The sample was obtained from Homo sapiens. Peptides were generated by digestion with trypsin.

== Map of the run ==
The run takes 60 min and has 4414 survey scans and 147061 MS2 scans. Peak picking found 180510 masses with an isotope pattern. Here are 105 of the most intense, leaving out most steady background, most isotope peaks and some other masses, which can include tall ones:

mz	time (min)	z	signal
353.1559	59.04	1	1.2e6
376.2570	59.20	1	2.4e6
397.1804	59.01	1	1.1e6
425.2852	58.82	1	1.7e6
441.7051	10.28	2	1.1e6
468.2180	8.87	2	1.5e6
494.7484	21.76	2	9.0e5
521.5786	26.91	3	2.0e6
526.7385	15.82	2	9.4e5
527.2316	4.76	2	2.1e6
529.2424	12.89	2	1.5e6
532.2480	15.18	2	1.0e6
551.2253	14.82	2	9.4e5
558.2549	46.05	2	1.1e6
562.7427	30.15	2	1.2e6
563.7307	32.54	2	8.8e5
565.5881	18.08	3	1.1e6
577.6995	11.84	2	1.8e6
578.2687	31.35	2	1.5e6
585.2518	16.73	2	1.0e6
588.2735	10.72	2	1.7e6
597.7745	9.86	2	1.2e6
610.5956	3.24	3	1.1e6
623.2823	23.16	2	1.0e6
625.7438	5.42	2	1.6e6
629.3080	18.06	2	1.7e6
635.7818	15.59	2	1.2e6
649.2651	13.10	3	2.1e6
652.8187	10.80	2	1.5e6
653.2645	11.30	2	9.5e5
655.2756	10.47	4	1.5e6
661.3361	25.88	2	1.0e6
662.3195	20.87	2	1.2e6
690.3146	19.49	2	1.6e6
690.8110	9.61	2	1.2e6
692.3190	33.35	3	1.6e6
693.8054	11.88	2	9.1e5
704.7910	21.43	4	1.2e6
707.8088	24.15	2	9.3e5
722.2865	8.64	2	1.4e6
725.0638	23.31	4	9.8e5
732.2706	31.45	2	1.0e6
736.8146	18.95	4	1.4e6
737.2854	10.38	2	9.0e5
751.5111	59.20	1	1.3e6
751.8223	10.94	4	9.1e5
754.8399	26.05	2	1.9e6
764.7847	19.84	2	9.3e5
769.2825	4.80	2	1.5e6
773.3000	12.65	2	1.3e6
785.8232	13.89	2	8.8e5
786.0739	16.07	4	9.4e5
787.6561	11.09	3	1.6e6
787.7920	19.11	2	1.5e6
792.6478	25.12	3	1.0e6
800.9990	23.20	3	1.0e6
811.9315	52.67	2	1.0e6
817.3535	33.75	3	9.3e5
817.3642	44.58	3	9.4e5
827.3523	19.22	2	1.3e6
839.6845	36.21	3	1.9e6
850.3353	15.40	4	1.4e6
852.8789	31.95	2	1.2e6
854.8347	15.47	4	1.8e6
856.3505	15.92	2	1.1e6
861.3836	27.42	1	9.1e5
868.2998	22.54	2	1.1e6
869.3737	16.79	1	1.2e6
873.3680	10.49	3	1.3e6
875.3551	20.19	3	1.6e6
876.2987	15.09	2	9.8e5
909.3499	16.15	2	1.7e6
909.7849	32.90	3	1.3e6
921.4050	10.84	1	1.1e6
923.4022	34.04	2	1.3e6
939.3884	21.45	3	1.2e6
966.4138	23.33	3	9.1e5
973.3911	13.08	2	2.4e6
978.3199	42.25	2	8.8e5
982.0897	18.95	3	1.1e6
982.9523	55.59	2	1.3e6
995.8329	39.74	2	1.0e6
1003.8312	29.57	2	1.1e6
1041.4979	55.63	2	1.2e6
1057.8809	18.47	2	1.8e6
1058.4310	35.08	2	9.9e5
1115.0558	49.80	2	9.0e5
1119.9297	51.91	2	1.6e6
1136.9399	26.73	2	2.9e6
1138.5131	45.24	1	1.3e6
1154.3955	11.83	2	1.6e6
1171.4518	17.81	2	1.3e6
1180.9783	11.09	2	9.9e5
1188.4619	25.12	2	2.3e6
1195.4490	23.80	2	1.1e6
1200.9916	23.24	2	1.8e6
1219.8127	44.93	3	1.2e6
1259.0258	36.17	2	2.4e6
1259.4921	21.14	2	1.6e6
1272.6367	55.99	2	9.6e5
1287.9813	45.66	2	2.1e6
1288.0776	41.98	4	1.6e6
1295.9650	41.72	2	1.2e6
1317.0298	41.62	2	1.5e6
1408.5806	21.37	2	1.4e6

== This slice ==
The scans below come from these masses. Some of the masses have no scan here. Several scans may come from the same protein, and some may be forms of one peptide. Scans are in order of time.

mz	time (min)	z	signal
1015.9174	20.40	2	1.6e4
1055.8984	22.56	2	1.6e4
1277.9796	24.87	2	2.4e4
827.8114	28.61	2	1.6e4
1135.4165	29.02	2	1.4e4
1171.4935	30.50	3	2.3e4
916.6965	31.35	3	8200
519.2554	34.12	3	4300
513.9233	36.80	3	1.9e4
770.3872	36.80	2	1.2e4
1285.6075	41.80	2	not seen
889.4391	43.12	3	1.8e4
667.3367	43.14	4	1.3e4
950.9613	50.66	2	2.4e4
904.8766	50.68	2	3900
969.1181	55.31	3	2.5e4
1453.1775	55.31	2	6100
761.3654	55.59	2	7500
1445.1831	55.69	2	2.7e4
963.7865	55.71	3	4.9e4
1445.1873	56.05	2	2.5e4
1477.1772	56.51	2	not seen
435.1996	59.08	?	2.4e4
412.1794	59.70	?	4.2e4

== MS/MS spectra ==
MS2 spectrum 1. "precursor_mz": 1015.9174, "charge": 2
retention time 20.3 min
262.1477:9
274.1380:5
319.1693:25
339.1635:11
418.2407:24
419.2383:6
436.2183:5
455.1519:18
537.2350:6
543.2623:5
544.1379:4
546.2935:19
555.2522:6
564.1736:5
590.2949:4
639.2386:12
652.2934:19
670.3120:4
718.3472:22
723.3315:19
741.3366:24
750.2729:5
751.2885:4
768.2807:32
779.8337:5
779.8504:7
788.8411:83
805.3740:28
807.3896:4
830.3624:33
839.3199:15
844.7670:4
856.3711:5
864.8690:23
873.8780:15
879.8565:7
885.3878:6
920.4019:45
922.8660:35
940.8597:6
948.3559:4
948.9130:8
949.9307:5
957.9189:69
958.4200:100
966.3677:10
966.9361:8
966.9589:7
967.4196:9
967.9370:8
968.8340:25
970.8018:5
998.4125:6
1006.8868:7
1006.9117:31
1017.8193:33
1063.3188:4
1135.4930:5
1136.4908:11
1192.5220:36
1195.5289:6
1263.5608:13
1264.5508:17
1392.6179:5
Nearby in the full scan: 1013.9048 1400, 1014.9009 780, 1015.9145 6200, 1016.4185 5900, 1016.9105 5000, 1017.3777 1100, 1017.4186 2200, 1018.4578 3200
Identified fragments: 262.1477: y2+, 274.1380: b3+, 319.1693: y3+, 418.2407: y4+, 455.1519: b4+, 546.2935: y6+, 639.2386: b6+, 670.3120: b7-H3PO4+, 718.3472: y8+, 741.3366: b8-H3PO4+, 750.2729: b7-H2O+, 768.2807: b7+, 779.8337: y17-H2O++, 788.8411: y17++, 805.3740: y9+, 830.3624: y18-H3PO4++, 839.3199: b8+, 873.8780: y19-H3PO4++, 885.3878: b10-H3PO4+, 920.4019: y10+, 922.8660: y19++, 966.9361: prec-H3PO4++, 1006.9117: prec-H2O++, 1135.4930: y12+, 1192.5220: y13+, 1263.5608: y14+, 1392.6179: y15+
Possible peptides:
1) SVST[Phospho]PSEAGSQDSGDGAVGSR | 98%
From: Isoform 2B of Cytoplasmic dynein 1 intermediate chain 2 (DYNC1I2, Q13409-2) (or a close relative)

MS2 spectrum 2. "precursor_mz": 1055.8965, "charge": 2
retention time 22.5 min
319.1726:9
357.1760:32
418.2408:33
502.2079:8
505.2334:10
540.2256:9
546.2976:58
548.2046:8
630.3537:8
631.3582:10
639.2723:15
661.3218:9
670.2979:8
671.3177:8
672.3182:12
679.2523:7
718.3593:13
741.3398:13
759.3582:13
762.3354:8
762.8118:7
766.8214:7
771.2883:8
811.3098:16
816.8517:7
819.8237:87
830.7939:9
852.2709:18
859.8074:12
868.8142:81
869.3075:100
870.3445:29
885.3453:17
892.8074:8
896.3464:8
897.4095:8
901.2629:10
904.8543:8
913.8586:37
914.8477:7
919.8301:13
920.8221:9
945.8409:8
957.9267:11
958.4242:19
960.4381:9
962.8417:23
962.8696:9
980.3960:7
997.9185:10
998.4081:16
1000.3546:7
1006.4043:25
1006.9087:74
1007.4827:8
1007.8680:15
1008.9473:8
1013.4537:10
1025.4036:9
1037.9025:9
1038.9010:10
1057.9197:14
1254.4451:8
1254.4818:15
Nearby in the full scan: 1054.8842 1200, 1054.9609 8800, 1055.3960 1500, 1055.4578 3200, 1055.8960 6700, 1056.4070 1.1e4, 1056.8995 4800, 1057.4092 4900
Compared with scan 1, this peptide measures about 79.96 Da heavier. The peaks in common include that scan's y3+, y4+, y6+ and y8+. Shifted by that mass, divided by the ion's charge: scan 1's y9+ to 885.3453, y10+ to 1000.3546, y19++ to 962.8417.
Identified fragments: 319.1726: y3+, 357.1760: b4-H2O+, 418.2408: y4+, 546.2976: y6+, 661.3218: y7+, 670.2979: b7-H2O+, 718.3593: y8+, 741.3398: b8-H2O+, 759.3582: b8+, 771.2883: y16-H3PO4++, 819.8237: y17-H3PO4++, 859.8074: y17-H2O++, 868.8142: y17++, 870.3445: y18-H3PO4++, 885.3453: y9+, 913.8586: y19-H3PO4++, 962.8417: y19++, 1000.3546: y10+, 1006.9087: prec-H3PO4++, 1013.4537: b11-H3PO4+, 1254.4818: y13-H3PO4+
Possible peptides:
1) SVSTPSEAGS[Phospho]QDS[Phospho]GDGAVGSR | 95%
From: Isoform 2B of Cytoplasmic dynein 1 intermediate chain 2 (DYNC1I2, Q13409-2) (or a close relative)

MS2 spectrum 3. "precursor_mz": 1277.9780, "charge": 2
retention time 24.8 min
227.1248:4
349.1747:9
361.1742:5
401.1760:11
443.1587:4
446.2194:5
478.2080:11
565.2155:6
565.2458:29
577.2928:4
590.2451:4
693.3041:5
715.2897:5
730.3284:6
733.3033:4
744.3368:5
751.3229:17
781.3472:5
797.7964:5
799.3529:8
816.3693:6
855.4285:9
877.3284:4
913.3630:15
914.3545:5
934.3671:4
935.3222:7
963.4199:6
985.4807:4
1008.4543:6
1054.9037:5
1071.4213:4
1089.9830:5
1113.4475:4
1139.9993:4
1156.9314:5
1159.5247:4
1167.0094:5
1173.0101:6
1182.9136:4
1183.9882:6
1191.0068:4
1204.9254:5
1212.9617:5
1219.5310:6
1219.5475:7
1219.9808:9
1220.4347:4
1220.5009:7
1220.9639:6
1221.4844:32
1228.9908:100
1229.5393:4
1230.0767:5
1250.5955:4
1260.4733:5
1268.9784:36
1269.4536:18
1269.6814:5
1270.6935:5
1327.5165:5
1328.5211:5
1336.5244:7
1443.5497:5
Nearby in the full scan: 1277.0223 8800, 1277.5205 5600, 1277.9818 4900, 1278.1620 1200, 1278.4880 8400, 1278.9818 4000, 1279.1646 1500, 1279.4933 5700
Identified fragments: 349.1747: y3+, 401.1760: b3+, 478.2080: y4+, 565.2458: y5+, 693.3041: y6+, 730.3284: b6+, 733.3033: y7-NH3+, 797.7964: b14-H3PO4++, 799.3529: b7-H3PO4+, 1054.9037: b19-H3PO4++, 1204.9254: b21++, 1228.9908: prec-H3PO4++, 1268.9784: prec-H2O++, 1269.4536: prec-NH3++, 1327.5165: y12+, 1328.5211: y12+ iso1
Possible peptides:
1) ERDSELS[Phospho]DTDSGC[Carbamidomethyl]C[Carbamidomethyl]LGQSESDK | 65%
2) ERDSELSDT[Phospho]DSGC[Carbamidomethyl]C[Carbamidomethyl]LGQSESDK | 15%
The peaks do not settle the modification site.
From: E3 ubiquitin-protein ligase UHRF1 (UHRF1, Q96T88)

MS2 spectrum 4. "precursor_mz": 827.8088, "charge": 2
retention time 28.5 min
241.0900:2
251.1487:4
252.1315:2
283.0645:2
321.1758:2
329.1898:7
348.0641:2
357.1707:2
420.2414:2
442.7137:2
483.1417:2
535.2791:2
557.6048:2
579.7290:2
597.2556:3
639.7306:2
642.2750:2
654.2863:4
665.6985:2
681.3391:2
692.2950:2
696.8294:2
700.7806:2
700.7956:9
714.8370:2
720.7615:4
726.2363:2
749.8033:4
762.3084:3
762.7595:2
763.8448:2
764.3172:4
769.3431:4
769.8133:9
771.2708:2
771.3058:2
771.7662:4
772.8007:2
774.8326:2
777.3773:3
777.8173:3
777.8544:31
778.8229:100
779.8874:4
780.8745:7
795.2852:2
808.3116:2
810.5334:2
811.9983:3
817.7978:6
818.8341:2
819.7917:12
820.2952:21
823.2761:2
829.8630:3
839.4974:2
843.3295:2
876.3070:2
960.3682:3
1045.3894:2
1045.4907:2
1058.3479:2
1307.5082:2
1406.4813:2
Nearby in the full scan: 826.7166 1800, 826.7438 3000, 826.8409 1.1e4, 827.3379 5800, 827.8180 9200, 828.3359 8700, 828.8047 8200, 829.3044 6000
Identified fragments: 251.1487: b2+, 329.1898: y3+, 597.2556: b4+, 654.2863: b5+, 726.2363: y6+, 762.7595: y13-NH3++, 771.2708: y13++, 778.8229: prec-H3PO4++, 960.3682: y10-H3PO4+, 1058.3479: y10+
Possible peptides:
1) IHC[Carbamidomethyl]WGGMSDDS[Phospho]PGR | 80%
2) IHC[Carbamidomethyl]WGGMS[Phospho]DDSPGR | 5%
The peaks do not settle the modification site.
From: Cytosolic endo-beta-N-acetylglucosaminidase (ENGASE, Q8NFI3)

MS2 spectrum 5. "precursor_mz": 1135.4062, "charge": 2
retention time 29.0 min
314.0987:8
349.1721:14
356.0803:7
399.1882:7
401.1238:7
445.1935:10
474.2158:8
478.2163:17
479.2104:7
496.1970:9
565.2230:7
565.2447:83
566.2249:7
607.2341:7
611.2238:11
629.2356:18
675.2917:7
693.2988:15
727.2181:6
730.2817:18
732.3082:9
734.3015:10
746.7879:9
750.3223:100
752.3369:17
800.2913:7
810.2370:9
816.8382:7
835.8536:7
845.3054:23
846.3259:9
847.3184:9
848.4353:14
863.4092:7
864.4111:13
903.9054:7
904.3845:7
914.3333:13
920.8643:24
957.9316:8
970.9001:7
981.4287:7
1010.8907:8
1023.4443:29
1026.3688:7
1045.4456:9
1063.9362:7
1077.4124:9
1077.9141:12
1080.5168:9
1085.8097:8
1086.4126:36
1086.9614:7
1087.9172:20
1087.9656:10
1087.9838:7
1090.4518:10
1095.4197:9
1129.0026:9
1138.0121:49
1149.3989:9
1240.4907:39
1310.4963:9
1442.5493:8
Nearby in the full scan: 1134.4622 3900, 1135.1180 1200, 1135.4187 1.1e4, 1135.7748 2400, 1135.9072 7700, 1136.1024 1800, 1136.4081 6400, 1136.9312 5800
Identified fragments: 314.0987: b3-H2O+, 349.1721: y3+, 445.1935: b4+, 478.2163: y4+, 565.2447: y5+, 629.2356: b6-H3PO4+, 675.2917: y6-H2O+, 693.2988: y6+, 727.2181: b6+, 730.2817: b7-H3PO4+, 732.3082: y7-H2O+, 750.3223: y7+, 845.3054: b8-H3PO4+, 863.4092: y8+, 920.8643: y17-H3PO4++, 1023.4443: y9+, 1086.4126: prec-H3PO4++, 1149.3989: b11-H3PO4+, 1240.4907: y11+, 1310.4963: y12-NH3+, 1442.5493: y13+
Possible peptides:
1) DSELS[Phospho]DTDSGC[Carbamidomethyl]C[Carbamidomethyl]LGQSESDK | 95%
From: E3 ubiquitin-protein ligase UHRF1 (UHRF1, Q96T88)

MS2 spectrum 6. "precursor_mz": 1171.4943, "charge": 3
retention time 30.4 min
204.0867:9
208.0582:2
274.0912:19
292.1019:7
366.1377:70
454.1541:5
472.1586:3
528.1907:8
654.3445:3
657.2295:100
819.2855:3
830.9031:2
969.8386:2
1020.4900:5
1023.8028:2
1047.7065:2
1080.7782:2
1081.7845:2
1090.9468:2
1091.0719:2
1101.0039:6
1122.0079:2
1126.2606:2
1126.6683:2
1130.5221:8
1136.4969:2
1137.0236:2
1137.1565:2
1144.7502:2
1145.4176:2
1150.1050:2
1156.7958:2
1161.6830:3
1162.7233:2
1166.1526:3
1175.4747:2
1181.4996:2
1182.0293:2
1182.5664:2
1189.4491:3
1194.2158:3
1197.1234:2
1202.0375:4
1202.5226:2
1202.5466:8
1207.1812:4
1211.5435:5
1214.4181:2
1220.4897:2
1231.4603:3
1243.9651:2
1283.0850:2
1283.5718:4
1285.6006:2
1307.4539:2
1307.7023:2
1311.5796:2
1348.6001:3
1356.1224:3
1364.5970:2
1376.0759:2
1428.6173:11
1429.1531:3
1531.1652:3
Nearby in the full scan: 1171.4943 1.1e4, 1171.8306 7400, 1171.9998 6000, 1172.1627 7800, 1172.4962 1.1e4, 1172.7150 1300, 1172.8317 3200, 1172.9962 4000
Identified fragments: -
Possible peptides: no peptide assigned

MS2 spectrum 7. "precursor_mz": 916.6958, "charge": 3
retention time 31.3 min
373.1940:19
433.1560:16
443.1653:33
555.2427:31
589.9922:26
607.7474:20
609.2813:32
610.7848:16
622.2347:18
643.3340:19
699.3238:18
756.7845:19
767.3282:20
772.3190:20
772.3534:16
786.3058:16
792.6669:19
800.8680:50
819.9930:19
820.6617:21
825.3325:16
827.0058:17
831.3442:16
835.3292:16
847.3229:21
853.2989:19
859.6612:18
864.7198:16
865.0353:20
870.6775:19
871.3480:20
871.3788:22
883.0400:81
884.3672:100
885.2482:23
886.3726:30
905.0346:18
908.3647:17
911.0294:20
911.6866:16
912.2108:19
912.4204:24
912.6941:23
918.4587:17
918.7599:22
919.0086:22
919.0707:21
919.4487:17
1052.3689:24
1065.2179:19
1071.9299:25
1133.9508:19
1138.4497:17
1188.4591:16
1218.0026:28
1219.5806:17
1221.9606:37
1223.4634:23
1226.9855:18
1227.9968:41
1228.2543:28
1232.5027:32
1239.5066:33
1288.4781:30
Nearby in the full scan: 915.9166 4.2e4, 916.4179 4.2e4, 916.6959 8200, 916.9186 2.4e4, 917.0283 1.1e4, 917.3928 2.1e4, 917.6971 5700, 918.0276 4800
Identified fragments: -
Possible peptides: unknown

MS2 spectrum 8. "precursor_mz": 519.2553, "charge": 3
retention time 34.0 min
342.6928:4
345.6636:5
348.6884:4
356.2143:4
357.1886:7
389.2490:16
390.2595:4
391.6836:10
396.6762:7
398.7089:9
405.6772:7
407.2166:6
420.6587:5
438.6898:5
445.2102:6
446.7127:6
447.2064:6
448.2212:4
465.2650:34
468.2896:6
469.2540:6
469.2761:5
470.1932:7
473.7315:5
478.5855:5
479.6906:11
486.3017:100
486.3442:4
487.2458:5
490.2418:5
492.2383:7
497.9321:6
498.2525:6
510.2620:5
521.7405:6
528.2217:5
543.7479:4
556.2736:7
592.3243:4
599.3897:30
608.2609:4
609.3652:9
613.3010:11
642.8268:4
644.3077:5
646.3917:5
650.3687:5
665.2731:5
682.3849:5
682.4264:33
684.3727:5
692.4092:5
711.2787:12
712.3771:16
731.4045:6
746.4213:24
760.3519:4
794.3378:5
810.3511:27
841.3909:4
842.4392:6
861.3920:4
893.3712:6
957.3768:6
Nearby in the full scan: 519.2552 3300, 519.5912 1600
Identified fragments: 389.2490: y3+, 396.6762: b7-H2O++, 405.6772: b7++, 468.2896: y4-H2O+, 469.2540: b4-H3PO4+, 469.2761: y4-NH3+, 470.1932: b8-H2O++, 486.3017: y4+, 599.3897: y5+, 613.3010: b6-H3PO4+, 682.4264: y6-CH4SO+, 711.2787: b6+, 712.3771: b7-H3PO4+, 746.4213: y6+, 810.3511: b7+, 957.3768: b8+
Possible peptides:
1) RKS[Phospho]DSGVM[Oxidation]LPTLR | 70%
2) RKSDS[Phospho]GVM[Oxidation]LPTLR | 25%
The peaks do not settle the modification site.
From: DENN domain-containing protein 5B (DENND5B, Q6ZUT9)

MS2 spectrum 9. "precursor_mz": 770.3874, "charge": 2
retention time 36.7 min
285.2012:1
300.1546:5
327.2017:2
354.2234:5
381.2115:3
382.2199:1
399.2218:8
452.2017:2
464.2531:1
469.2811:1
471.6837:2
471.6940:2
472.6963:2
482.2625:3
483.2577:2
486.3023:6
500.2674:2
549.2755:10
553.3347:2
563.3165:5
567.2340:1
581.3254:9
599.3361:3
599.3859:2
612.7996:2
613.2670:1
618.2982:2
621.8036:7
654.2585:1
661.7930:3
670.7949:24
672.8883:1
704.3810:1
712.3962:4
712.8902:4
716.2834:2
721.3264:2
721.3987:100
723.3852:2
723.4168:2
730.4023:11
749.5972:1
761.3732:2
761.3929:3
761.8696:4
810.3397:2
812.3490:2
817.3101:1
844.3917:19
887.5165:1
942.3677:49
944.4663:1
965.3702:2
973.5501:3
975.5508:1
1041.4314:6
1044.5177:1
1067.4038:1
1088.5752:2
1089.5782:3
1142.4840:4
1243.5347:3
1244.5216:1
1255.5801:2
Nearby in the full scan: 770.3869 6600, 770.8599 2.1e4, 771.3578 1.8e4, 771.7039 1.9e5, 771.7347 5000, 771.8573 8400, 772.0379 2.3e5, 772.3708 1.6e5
Identified fragments: 285.2012: b2+, 354.2234: b3-H3PO4+, 452.2017: b3+, 469.2811: y4-NH3+, 486.3023: y4+, 567.2340: b4+, 599.3859: y5+, 654.2585: b5+, 721.3987: prec-H3PO4++, 761.3929: prec-H2O++, 761.8696: prec-NH3++, 810.3397: b7+, 973.5501: y9+, 1088.5752: y10+, 1089.5782: y10+ iso1, 1255.5801: y11+
Possible peptides:
1) RKS[Phospho]DSGVMLPTLR | 99%
From: DENN domain-containing protein 5B (DENND5B, Q6ZUT9)

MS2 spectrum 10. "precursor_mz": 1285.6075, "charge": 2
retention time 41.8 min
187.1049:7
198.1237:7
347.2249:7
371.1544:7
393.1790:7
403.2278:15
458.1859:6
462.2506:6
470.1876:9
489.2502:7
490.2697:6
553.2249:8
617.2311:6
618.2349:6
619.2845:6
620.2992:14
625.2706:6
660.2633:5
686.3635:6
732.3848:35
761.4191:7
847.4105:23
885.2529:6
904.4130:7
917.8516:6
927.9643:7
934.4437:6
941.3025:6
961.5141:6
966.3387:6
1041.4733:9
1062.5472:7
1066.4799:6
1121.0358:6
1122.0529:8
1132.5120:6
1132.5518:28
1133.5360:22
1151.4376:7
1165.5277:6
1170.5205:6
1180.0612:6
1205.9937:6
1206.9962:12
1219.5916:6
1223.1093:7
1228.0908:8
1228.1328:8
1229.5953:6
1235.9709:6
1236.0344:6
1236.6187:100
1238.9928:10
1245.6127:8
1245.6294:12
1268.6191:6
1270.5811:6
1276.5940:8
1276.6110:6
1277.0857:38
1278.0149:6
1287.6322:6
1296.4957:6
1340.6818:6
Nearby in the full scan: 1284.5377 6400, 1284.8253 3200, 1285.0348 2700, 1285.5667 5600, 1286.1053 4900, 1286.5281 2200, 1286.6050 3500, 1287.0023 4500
Identified fragments: 187.1049: int. SV, 403.2278: y3+, 490.2697: y4+, 619.2845: b6+, 732.3848: b7+, 847.4105: y7+, 934.4437: y8+, 1132.5518: y10+, 1236.6187: prec-H3PO4++, 1276.5940: prec-H2O++, 1277.0857: prec-NH3++, 1340.6818: b13-H3PO4+
Possible peptides:
1) STSTLEIQPSRAS[Phospho]PTSDIESVER | 45%
2) STSTLEIQPS[Phospho]RASPTSDIESVER | 25%
3) S[Phospho]TSTLEIQPSRASPTSDIESVER | 15%
The peaks do not settle the modification site.
From: DDB1- and CUL4-associated factor 5 (DCAF5, Q96JK2)

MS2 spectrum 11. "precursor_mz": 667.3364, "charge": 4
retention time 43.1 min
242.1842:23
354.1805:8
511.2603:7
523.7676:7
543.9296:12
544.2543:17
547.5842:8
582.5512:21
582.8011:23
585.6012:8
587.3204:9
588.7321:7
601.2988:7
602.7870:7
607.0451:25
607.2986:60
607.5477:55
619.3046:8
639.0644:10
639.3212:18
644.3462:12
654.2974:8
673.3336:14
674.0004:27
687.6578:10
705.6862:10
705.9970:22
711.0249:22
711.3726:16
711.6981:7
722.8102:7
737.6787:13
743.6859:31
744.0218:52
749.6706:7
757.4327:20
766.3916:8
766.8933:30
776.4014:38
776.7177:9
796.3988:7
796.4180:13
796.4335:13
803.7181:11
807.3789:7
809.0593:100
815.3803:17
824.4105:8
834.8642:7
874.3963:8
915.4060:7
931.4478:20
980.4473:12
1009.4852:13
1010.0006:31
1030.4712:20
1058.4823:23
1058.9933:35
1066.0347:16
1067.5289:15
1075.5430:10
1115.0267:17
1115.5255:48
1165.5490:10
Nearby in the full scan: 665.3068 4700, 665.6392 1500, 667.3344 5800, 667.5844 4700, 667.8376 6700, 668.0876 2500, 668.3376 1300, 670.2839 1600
Identified fragments: 242.1842: b2+, 543.9296: y13+++, 607.0451: y21++++, 607.2986: y21++++ iso1, 607.5477: y21++++ iso2, 644.3462: y5+, 705.9970: y18+++, 743.6859: y19+++, 744.0218: y19+++ iso1, 757.4327: y6+, 766.3916: y13-H3PO4++, 776.7177: y20+++, 809.0593: y21+++, 815.3803: y13++, 931.4478: y16-H3PO4++, 980.4473: y16++, 1009.4852: y18-H3PO4++, 1058.4823: y18++, 1058.9933: y18++ iso1, 1066.0347: y19-H3PO4++, 1115.0267: y19++
Possible peptides:
1) LKPVIGVNTDPERS[Phospho]EGHLC[Carbamidomethyl]LPVR | 90%
From: NAD kinase 2, mitochondrial (NADK2, Q4G0N4)

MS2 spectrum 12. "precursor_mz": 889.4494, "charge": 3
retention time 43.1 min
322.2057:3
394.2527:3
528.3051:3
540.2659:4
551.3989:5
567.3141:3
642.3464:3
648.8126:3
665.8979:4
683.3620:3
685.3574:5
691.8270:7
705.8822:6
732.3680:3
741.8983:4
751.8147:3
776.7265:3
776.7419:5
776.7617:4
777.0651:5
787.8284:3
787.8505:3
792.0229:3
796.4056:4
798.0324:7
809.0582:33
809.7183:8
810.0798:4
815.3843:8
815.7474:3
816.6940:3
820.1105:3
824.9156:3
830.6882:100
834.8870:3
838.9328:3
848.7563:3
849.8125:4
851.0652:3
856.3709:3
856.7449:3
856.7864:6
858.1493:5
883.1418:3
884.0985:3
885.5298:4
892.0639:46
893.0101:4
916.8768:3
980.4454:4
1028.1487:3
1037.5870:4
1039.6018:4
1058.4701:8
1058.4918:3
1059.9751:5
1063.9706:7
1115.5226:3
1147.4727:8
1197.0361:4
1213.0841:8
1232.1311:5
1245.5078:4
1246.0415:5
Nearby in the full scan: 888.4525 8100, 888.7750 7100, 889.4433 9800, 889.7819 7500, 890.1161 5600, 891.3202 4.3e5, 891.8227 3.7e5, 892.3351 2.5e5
The same neutral mass as scan 11, in a different charge state and at about the same time. Shared peaks include that scan's y13++, y16++ and y18++.
Identified fragments: 551.3989: b5+, 815.3843: y13++, 856.7864: prec-H3PO4+++, 980.4454: y16++, 1037.5870: b10+, 1058.4918: y18++, 1213.0841: y21++
Possible peptides:
1) LKPVIGVNTDPERS[Phospho]EGHLC[Carbamidomethyl]LPVR | 60%
From: NAD kinase 2, mitochondrial (NADK2, Q4G0N4), if the peptide is right

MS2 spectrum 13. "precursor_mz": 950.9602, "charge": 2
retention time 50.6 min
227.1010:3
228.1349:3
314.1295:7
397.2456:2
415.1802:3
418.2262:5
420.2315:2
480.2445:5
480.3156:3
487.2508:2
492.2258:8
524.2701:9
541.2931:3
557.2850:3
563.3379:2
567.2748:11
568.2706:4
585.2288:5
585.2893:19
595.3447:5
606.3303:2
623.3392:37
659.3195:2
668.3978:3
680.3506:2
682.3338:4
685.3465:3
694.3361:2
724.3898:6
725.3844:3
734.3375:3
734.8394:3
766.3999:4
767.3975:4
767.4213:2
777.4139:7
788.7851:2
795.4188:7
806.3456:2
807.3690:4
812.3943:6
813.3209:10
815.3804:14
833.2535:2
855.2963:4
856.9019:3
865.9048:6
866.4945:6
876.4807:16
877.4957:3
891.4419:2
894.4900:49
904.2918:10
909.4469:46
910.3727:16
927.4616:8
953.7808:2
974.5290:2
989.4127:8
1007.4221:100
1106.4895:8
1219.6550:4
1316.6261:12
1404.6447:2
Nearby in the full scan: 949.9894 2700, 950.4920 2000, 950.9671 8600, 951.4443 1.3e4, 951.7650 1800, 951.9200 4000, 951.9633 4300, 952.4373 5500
Identified fragments: 227.1010: int. PE, 397.2456: int. SPIV, 415.1802: int. TPES, 418.2262: y4+, 480.2445: b5-H2O+, 487.2508: y5-H3PO4+, 524.2701: int. PESPI, 567.2748: b6-H2O+, 585.2288: y5+, 585.2893: b6+, 623.3392: int. PESPIV, 682.3338: b7+, 766.3999: y15-H3PO4++, 777.4139: b8-H2O+, 795.4188: b8+, 812.3943: y8-H3PO4+, 813.3209: y7+, 815.3804: y15++, 856.9019: y16-H2O++, 865.9048: y16++, 866.4945: a9+, 876.4807: b9-H2O+, 894.4900: b9+, 909.4469: y9-H3PO4+, 910.3727: y8+, 989.4127: y9-H2O+, 1007.4221: y9+, 1106.4895: y10+, 1316.6261: y12+
Possible peptides:
1) GLTPESPIVPPPMS[Phospho]PSSK | 90%
From: Isoform 2B of Cytoplasmic dynein 1 intermediate chain 2 (DYNC1I2, Q13409-2)

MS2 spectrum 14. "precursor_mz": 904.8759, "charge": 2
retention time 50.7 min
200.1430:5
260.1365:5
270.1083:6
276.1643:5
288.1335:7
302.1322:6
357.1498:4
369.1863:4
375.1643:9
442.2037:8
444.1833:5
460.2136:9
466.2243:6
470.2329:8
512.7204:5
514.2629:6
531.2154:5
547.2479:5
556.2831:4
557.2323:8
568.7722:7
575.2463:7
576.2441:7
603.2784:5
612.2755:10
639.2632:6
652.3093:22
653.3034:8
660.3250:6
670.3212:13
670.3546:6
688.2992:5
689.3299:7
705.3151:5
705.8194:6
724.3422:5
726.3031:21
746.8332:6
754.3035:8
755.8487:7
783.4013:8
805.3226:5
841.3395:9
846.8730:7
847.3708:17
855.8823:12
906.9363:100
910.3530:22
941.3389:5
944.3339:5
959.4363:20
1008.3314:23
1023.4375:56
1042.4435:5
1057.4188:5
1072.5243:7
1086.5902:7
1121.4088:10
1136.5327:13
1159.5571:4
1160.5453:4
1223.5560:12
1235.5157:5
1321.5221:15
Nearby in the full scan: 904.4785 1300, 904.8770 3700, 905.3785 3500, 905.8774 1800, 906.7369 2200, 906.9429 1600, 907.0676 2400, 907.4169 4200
Identified fragments: 260.1365: int. TW-CO, 276.1643: y2+, 288.1335: int. TW, 302.1322: b3+, 357.1498: int. TWS-H2O, 375.1643: int. TWS, 547.2479: a5+, 557.2323: b5-H2O+, 575.2463: b5+, 612.2755: y11-H3PO4++, 705.3151: y12-H3PO4++, 705.8194: y12-H3PO4++ iso1, 726.3031: y6+, 754.3035: y12++, 783.4013: b7-H2O+, 855.8823: prec-H3PO4++, 910.3530: y8-H3PO4+, 944.3339: y8-CH4SO+, 1008.3314: y8+, 1023.4375: y9-H3PO4+, 1121.4088: y9+, 1223.5560: y11-H3PO4+, 1321.5221: y11+
Possible peptides:
1) AETWSLLS[Phospho]DSTM[Oxidation]DTR | 99%
From: Isoform 2 of Dysferlin (DYSF, O75923-2) (or a close relative)

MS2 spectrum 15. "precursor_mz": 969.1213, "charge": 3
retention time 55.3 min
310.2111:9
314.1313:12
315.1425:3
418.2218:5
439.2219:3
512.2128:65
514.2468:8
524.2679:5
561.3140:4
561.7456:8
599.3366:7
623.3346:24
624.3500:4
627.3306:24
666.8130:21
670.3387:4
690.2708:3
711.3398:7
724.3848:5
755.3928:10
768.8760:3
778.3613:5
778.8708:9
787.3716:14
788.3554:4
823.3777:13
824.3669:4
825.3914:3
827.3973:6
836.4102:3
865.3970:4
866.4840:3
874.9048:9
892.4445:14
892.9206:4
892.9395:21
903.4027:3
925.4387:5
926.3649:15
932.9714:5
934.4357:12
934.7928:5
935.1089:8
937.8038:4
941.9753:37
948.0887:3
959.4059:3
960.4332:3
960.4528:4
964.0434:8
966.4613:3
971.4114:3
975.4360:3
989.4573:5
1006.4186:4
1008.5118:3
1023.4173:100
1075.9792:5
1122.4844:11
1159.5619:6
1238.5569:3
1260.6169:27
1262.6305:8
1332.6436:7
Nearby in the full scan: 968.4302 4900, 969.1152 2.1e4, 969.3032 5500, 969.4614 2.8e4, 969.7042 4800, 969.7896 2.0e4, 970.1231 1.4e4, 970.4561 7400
Identified fragments: 310.2111: int. PIV, 314.1313: int. PES, 512.2128: y9++, 514.2468: b5+, 524.2679: int. PESPI, 561.7456: y10++, 599.3366: a6+, 623.3346: int. PESPIV, 627.3306: b6+, 666.8130: y12++, 755.3928: b7+, 823.3777: y15++, 825.3914: b8-NH3+, 925.4387: y9-H3PO4+, 926.3649: y8+, 989.4573: b9+, 1023.4173: y9+, 1075.9792: y20++, 1122.4844: y10+, 1159.5619: b11+, 1260.6169: b12+
Possible peptides:
1) EAEALLQSM[Oxidation]GLTPESPIVPPPM[Oxidation]S[Phospho]PSSK | 85%
From: Isoform 2B of Cytoplasmic dynein 1 intermediate chain 2 (DYNC1I2, Q13409-2)

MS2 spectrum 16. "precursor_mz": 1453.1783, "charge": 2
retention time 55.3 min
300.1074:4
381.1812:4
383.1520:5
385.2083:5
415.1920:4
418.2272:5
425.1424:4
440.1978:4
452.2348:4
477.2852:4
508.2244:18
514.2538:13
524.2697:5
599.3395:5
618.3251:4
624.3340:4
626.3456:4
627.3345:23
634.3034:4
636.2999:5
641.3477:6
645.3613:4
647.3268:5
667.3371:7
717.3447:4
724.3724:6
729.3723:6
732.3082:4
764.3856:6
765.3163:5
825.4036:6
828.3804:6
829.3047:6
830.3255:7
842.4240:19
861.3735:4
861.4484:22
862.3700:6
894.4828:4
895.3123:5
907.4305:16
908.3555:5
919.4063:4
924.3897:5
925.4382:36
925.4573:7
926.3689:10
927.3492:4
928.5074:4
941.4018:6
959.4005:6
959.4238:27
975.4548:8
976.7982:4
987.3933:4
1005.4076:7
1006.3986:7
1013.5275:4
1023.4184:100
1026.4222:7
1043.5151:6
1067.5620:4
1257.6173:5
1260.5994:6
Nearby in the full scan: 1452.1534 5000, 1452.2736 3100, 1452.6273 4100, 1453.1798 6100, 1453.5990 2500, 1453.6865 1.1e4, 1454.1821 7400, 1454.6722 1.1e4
The same neutral mass as scan 15, at another charge and at about the same time. Shared peaks include scan 15's b5+, b6+, b12+, y8+ and y9+.
Identified fragments: 383.1520: b4-H2O+, 385.2083: int. AEAL, 418.2272: y4+, 514.2538: b5+, 524.2697: int. PESPI, 599.3395: a6+, 627.3345: b6+, 765.3163: y7-CH4SO+, 825.4036: b8-NH3+, 828.3804: y8-H3PO4+, 829.3047: y7+, 842.4240: b8+, 862.3700: y8-CH4SO+, 908.3555: y8-H2O+, 925.4382: y9-H3PO4+, 925.4573: b9-CH4SO+, 926.3689: y8+, 959.4238: y9-CH4SO+, 1005.4076: y9-H2O+, 1006.3986: y9-NH3+, 1023.4184: y9+, 1260.5994: b12+
Possible peptides:
1) EAEALLQSM[Oxidation]GLTPESPIVPPPM[Oxidation]S[Phospho]PSSK | 85%
From: Isoform 2B of Cytoplasmic dynein 1 intermediate chain 2 (DYNC1I2, Q13409-2)

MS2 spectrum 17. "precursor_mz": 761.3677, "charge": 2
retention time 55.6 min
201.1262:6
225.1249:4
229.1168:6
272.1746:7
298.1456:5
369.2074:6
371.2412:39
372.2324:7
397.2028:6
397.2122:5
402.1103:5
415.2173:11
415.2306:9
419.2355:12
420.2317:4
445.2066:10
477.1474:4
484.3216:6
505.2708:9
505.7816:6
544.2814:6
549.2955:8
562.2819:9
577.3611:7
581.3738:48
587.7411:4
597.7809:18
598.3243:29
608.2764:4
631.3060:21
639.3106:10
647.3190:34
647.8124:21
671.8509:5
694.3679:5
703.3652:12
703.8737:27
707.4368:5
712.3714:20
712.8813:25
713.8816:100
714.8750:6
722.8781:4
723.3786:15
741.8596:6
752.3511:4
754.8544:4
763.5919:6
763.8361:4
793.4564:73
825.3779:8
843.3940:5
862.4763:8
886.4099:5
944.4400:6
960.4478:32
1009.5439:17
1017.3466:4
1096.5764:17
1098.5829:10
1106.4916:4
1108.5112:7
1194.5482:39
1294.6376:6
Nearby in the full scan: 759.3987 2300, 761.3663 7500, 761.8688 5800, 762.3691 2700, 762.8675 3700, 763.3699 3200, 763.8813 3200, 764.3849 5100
Identified fragments: 201.1262: a2+, 229.1168: b2+, 371.2412: y3+, 397.2122: b4-H2O+, 415.2173: b4+, 484.3216: y4+, 505.2708: y9-H3PO4++, 544.2814: b5-H2O+, 562.2819: b5+, 581.3738: y5+, 597.7809: y10++, 598.3243: y11-H3PO4++, 631.3060: b6-H3PO4+, 647.3190: y11++, 712.3714: prec-H3PO4++, 752.3511: prec-H2O++, 793.4564: y7+, 843.3940: b8-H3PO4+, 862.4763: y8-H3PO4+, 960.4478: y8+, 1009.5439: y9-H3PO4+, 1096.5764: y10-H3PO4+, 1194.5482: y10+
Possible peptides:
1) EVVSFS[Phospho]PDPLPVR | 99%
From: Cytosolic endo-beta-N-acetylglucosaminidase (ENGASE, Q8NFI3)

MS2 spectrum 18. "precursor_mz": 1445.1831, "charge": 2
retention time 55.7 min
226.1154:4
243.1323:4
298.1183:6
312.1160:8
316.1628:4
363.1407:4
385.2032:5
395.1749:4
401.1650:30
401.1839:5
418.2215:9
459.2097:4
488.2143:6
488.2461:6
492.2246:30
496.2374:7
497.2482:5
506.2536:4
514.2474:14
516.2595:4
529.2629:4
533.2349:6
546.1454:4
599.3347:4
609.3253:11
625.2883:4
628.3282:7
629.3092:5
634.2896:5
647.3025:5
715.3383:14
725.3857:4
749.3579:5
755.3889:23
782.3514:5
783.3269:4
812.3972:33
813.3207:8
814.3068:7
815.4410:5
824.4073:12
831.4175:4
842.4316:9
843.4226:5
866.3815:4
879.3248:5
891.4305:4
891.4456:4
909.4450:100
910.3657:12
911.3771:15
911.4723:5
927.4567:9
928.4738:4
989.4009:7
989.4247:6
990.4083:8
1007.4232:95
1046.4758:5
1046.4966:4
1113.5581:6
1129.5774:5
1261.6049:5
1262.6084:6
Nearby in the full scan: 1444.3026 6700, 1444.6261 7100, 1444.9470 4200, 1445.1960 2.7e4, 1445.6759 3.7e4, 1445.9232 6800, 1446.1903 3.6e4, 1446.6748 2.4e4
Relative to scan 16, this peptide measures about 15.99 Da lighter. The peaks in common include that scan's b5+, b8+ and y4+. Shifted by that mass: scan 16's y7+ to 813.3207, y8+ to 910.3657, y9+ to 1007.4232.
Identified fragments: 312.1160: b3-H2O+, 385.2032: int. AEAL, 401.1650: b4+, 418.2215: y4+, 496.2374: b5-H2O+, 514.2474: b5+, 609.3253: b6-H2O+, 715.3383: y7-H3PO4+, 755.3889: b7+, 812.3972: y8-H3PO4+, 813.3207: y7+, 824.4073: b8-H2O+, 842.4316: b8+, 909.4450: y9-H3PO4+, 910.3657: y8+, 989.4247: y9-H2O+, 990.4083: y9-NH3+, 1007.4232: y9+, 1046.4758: b10+
Possible peptides:
1) EAEALLQSM[Oxidation]GLTPESPIVPPPMS[Phospho]PSSK | 85%
From: Isoform 2B of Cytoplasmic dynein 1 intermediate chain 2 (DYNC1I2, Q13409-2)

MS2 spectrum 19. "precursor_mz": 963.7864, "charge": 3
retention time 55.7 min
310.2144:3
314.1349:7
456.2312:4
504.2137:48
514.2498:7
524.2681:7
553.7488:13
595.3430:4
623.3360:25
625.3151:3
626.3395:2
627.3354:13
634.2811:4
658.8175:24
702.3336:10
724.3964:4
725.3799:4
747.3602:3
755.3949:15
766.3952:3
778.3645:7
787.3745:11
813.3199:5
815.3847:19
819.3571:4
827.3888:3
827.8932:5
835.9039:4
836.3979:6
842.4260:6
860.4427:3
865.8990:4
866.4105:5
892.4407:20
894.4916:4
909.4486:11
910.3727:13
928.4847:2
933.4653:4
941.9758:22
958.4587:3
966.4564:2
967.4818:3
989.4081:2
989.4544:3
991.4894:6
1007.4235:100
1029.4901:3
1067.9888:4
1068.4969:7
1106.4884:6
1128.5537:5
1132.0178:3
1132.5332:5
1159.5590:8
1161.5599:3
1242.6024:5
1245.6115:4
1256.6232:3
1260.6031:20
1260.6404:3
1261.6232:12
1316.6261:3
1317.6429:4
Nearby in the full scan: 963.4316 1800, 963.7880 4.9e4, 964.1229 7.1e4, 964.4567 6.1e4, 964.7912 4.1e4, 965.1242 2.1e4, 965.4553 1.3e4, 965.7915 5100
The same neutral mass as scan 18, at another charge and at about the same time. Recurring here: scan 18's b5+, b7+, b8+, y7+, y8+ and y9+.
Identified fragments: 314.1349: int. PES, 504.2137: y9++, 514.2498: b5+, 524.2681: int. PESPI, 553.7488: y10++, 623.3360: int. PESPIV, 627.3354: b6+, 658.8175: y12++, 702.3336: y13++, 755.3949: b7+, 766.3952: y15-H3PO4++, 813.3199: y7+, 815.3847: y15++, 842.4260: b8+, 865.8990: y16++, 909.4486: y9-H3PO4+, 910.3727: y8+, 989.4081: y9-H2O+, 989.4544: b9+, 1007.4235: y9+, 1067.9888: y20++, 1068.4969: y20++ iso1, 1106.4884: y10+, 1132.0178: y21++, 1159.5590: b11+, 1242.6024: b12-H2O+, 1260.6031: b12+, 1316.6261: y12+
Possible peptides:
1) EAEALLQSM[Oxidation]GLTPESPIVPPPMS[Phospho]PSSK | 85%
2) EAEALLQSM[Oxidation]GLTPESPIVPPPMSPS[Phospho]SK | 10%
3) EAEALLQSM[Oxidation]GLTPESPIVPPPMSPSS[Phospho]K | 5%
The peaks do not settle the modification site.
From: Isoform 2B of Cytoplasmic dynein 1 intermediate chain 2 (DYNC1I2, Q13409-2)

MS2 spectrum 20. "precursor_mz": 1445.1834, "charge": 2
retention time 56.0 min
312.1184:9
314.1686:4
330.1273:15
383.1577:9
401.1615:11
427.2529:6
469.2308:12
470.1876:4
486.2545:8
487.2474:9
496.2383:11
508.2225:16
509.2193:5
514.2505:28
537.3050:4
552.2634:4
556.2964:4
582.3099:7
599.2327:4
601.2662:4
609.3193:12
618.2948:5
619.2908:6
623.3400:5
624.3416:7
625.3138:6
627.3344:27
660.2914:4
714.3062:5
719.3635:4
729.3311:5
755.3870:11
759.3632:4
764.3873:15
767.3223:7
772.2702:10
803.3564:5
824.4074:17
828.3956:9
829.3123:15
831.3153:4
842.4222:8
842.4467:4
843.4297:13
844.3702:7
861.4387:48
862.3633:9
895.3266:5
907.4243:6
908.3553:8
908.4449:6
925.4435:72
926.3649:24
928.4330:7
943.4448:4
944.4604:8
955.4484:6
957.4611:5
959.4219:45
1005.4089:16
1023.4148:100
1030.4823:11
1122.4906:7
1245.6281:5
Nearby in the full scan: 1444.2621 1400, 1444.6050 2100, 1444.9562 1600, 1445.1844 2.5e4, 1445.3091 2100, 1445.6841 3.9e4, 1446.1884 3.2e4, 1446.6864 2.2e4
Identified fragments: 312.1184: b3-H2O+, 314.1686: int. EAL, 330.1273: b3+, 383.1577: b4-H2O+, 401.1615: b4+, 427.2529: int. EALL, 486.2545: a5+, 487.2474: y5-H3PO4+, 496.2383: b5-H2O+, 514.2505: b5+, 609.3193: b6-H2O+, 623.3400: int. PESPIV, 627.3344: b6+, 755.3870: b7+, 824.4074: b8-H2O+, 828.3956: y8-H3PO4+, 829.3123: y7+, 842.4222: b8+, 862.3633: y8-CH4SO+, 908.3553: y8-H2O+, 925.4435: y9-H3PO4+, 926.3649: y8+, 955.4484: b9-H2O+, 959.4219: y9-CH4SO+, 1005.4089: y9-H2O+, 1023.4148: y9+, 1030.4823: b10+, 1122.4906: y10+
Possible peptides:
1) EAEALLQSMGLTPESPIVPPPM[Oxidation]S[Phospho]PSSK | 50%
2) EAEALLQSMGLTPESPIVPPPM[Oxidation]SPS[Phospho]SK | 20%
3) EAEALLQSMGLTPESPIVPPPM[Oxidation]SPSS[Phospho]K | 20%
The peaks do not settle the modification site.
From: Isoform 2B of Cytoplasmic dynein 1 intermediate chain 2 (DYNC1I2, Q13409-2)

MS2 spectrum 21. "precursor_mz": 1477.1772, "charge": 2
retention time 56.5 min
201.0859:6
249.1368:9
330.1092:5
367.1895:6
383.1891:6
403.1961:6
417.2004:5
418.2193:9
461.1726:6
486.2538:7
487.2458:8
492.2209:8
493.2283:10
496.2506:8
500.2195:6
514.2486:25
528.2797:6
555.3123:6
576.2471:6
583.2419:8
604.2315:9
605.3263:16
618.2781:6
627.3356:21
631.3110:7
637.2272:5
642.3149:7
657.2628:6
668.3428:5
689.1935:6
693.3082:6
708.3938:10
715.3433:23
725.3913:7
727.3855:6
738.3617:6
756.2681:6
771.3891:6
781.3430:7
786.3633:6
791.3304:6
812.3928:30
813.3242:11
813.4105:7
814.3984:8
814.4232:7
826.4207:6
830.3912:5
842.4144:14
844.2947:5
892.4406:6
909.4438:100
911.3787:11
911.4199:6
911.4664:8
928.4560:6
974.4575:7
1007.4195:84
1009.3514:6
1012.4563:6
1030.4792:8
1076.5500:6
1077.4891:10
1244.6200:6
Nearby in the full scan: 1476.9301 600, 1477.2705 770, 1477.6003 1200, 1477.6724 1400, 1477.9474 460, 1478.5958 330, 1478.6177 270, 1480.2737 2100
Against scan 16, the neutral mass is about 48.00 Da heavier. Shared peaks include that scan's b5+, b6+ and b8+.
Identified fragments: 201.0859: b2+, 403.1961: int. MGLT, 486.2538: a5+, 487.2458: y5-H3PO4+, 514.2486: b5+, 604.2315: int. PES[Phospho]PI, 627.3356: b6+, 715.3433: y7-H3PO4+, 738.3617: b7-NH3+, 812.3928: y8-H3PO4+, 813.3242: y7+, 814.4232: a8+, 842.4144: b8+, 909.4438: y9-H3PO4+, 1007.4195: y9+, 1030.4792: b10+, 1244.6200: b12+
Possible peptides:
1) EAEALLQSMGLTPES[Phospho]PIVPPPMS[Phospho]PSSK | 65%
2) EAEALLQSMGLT[Phospho]PESPIVPPPMS[Phospho]PSSK | 10%
The peaks do not settle the modification site.
From: Isoform 2B of Cytoplasmic dynein 1 intermediate chain 2 (DYNC1I2, Q13409-2), if the peptide is right

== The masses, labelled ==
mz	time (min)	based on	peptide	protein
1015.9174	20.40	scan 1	SVST[Phospho]PSEAGSQDSGDGAVGSR	DYNC1I2 (or a close relative)
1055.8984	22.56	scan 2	SVSTPSEAGS[Phospho]QDS[Phospho]GDGAVGSR	DYNC1I2 (or a close relative)
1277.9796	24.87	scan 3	ERDSELS[Phospho]DTDSGC[Carbamidomethyl]C[Carbamidomethyl]LGQSESDK (site uncertain)	UHRF1
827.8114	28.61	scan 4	IHC[Carbamidomethyl]WGGMSDDS[Phospho]PGR (site uncertain)	ENGASE
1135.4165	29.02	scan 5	DSELS[Phospho]DTDSGC[Carbamidomethyl]C[Carbamidomethyl]LGQSESDK	UHRF1
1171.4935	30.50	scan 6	no label	-
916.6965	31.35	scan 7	no label	-
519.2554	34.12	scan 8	RKS[Phospho]DSGVM[Oxidation]LPTLR (site uncertain)	DENND5B
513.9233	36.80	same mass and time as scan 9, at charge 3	RKS[Phospho]DSGVMLPTLR	DENND5B
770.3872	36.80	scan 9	RKS[Phospho]DSGVMLPTLR	DENND5B
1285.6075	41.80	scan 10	STSTLEIQPSRAS[Phospho]PTSDIESVER (site uncertain)	DCAF5
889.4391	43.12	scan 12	LKPVIGVNTDPERS[Phospho]EGHLC[Carbamidomethyl]LPVR (uncertain)	NADK2, if the peptide is right
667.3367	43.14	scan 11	LKPVIGVNTDPERS[Phospho]EGHLC[Carbamidomethyl]LPVR	NADK2
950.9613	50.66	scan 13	GLTPESPIVPPPMS[Phospho]PSSK	DYNC1I2
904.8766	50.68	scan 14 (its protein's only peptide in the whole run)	AETWSLLS[Phospho]DSTM[Oxidation]DTR	DYSF (or a close relative) (rests on one peptide)
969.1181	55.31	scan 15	EAEALLQSM[Oxidation]GLTPESPIVPPPM[Oxidation]S[Phospho]PSSK	DYNC1I2
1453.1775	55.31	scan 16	EAEALLQSM[Oxidation]GLTPESPIVPPPM[Oxidation]S[Phospho]PSSK	DYNC1I2
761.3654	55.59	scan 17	EVVSFS[Phospho]PDPLPVR	ENGASE
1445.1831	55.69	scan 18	EAEALLQSM[Oxidation]GLTPESPIVPPPMS[Phospho]PSSK	DYNC1I2
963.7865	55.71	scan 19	EAEALLQSM[Oxidation]GLTPESPIVPPPMS[Phospho]PSSK (site uncertain)	DYNC1I2
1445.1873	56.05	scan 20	EAEALLQSMGLTPESPIVPPPM[Oxidation]S[Phospho]PSSK (site uncertain)	DYNC1I2
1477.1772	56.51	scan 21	EAEALLQSMGLTPES[Phospho]PIVPPPMS[Phospho]PSSK (uncertain)	DYNC1I2, if the peptide is right
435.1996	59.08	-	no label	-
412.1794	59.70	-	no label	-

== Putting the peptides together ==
- Scans 1, 2, 13, 15, 16, 18, 19 and 20: 3 peptides of Isoform 2B of Cytoplasmic dynein 1 intermediate chain 2 (DYNC1I2, Q13409-2). These scans cover residues 59-106 of its 632 residues. 1 of the peptides could also come from a close relative. Scan 21 may belong here too.
- Scans 3 and 5: 2 peptides of E3 ubiquitin-protein ligase UHRF1 (UHRF1, Q96T88). These scans cover residues 85-106 of its 793 residues.
- Scans 4 and 17: 2 peptides of Cytosolic endo-beta-N-acetylglucosaminidase (ENGASE, Q8NFI3). These scans cover residues 61-73 and 663-676 of its 743 residues.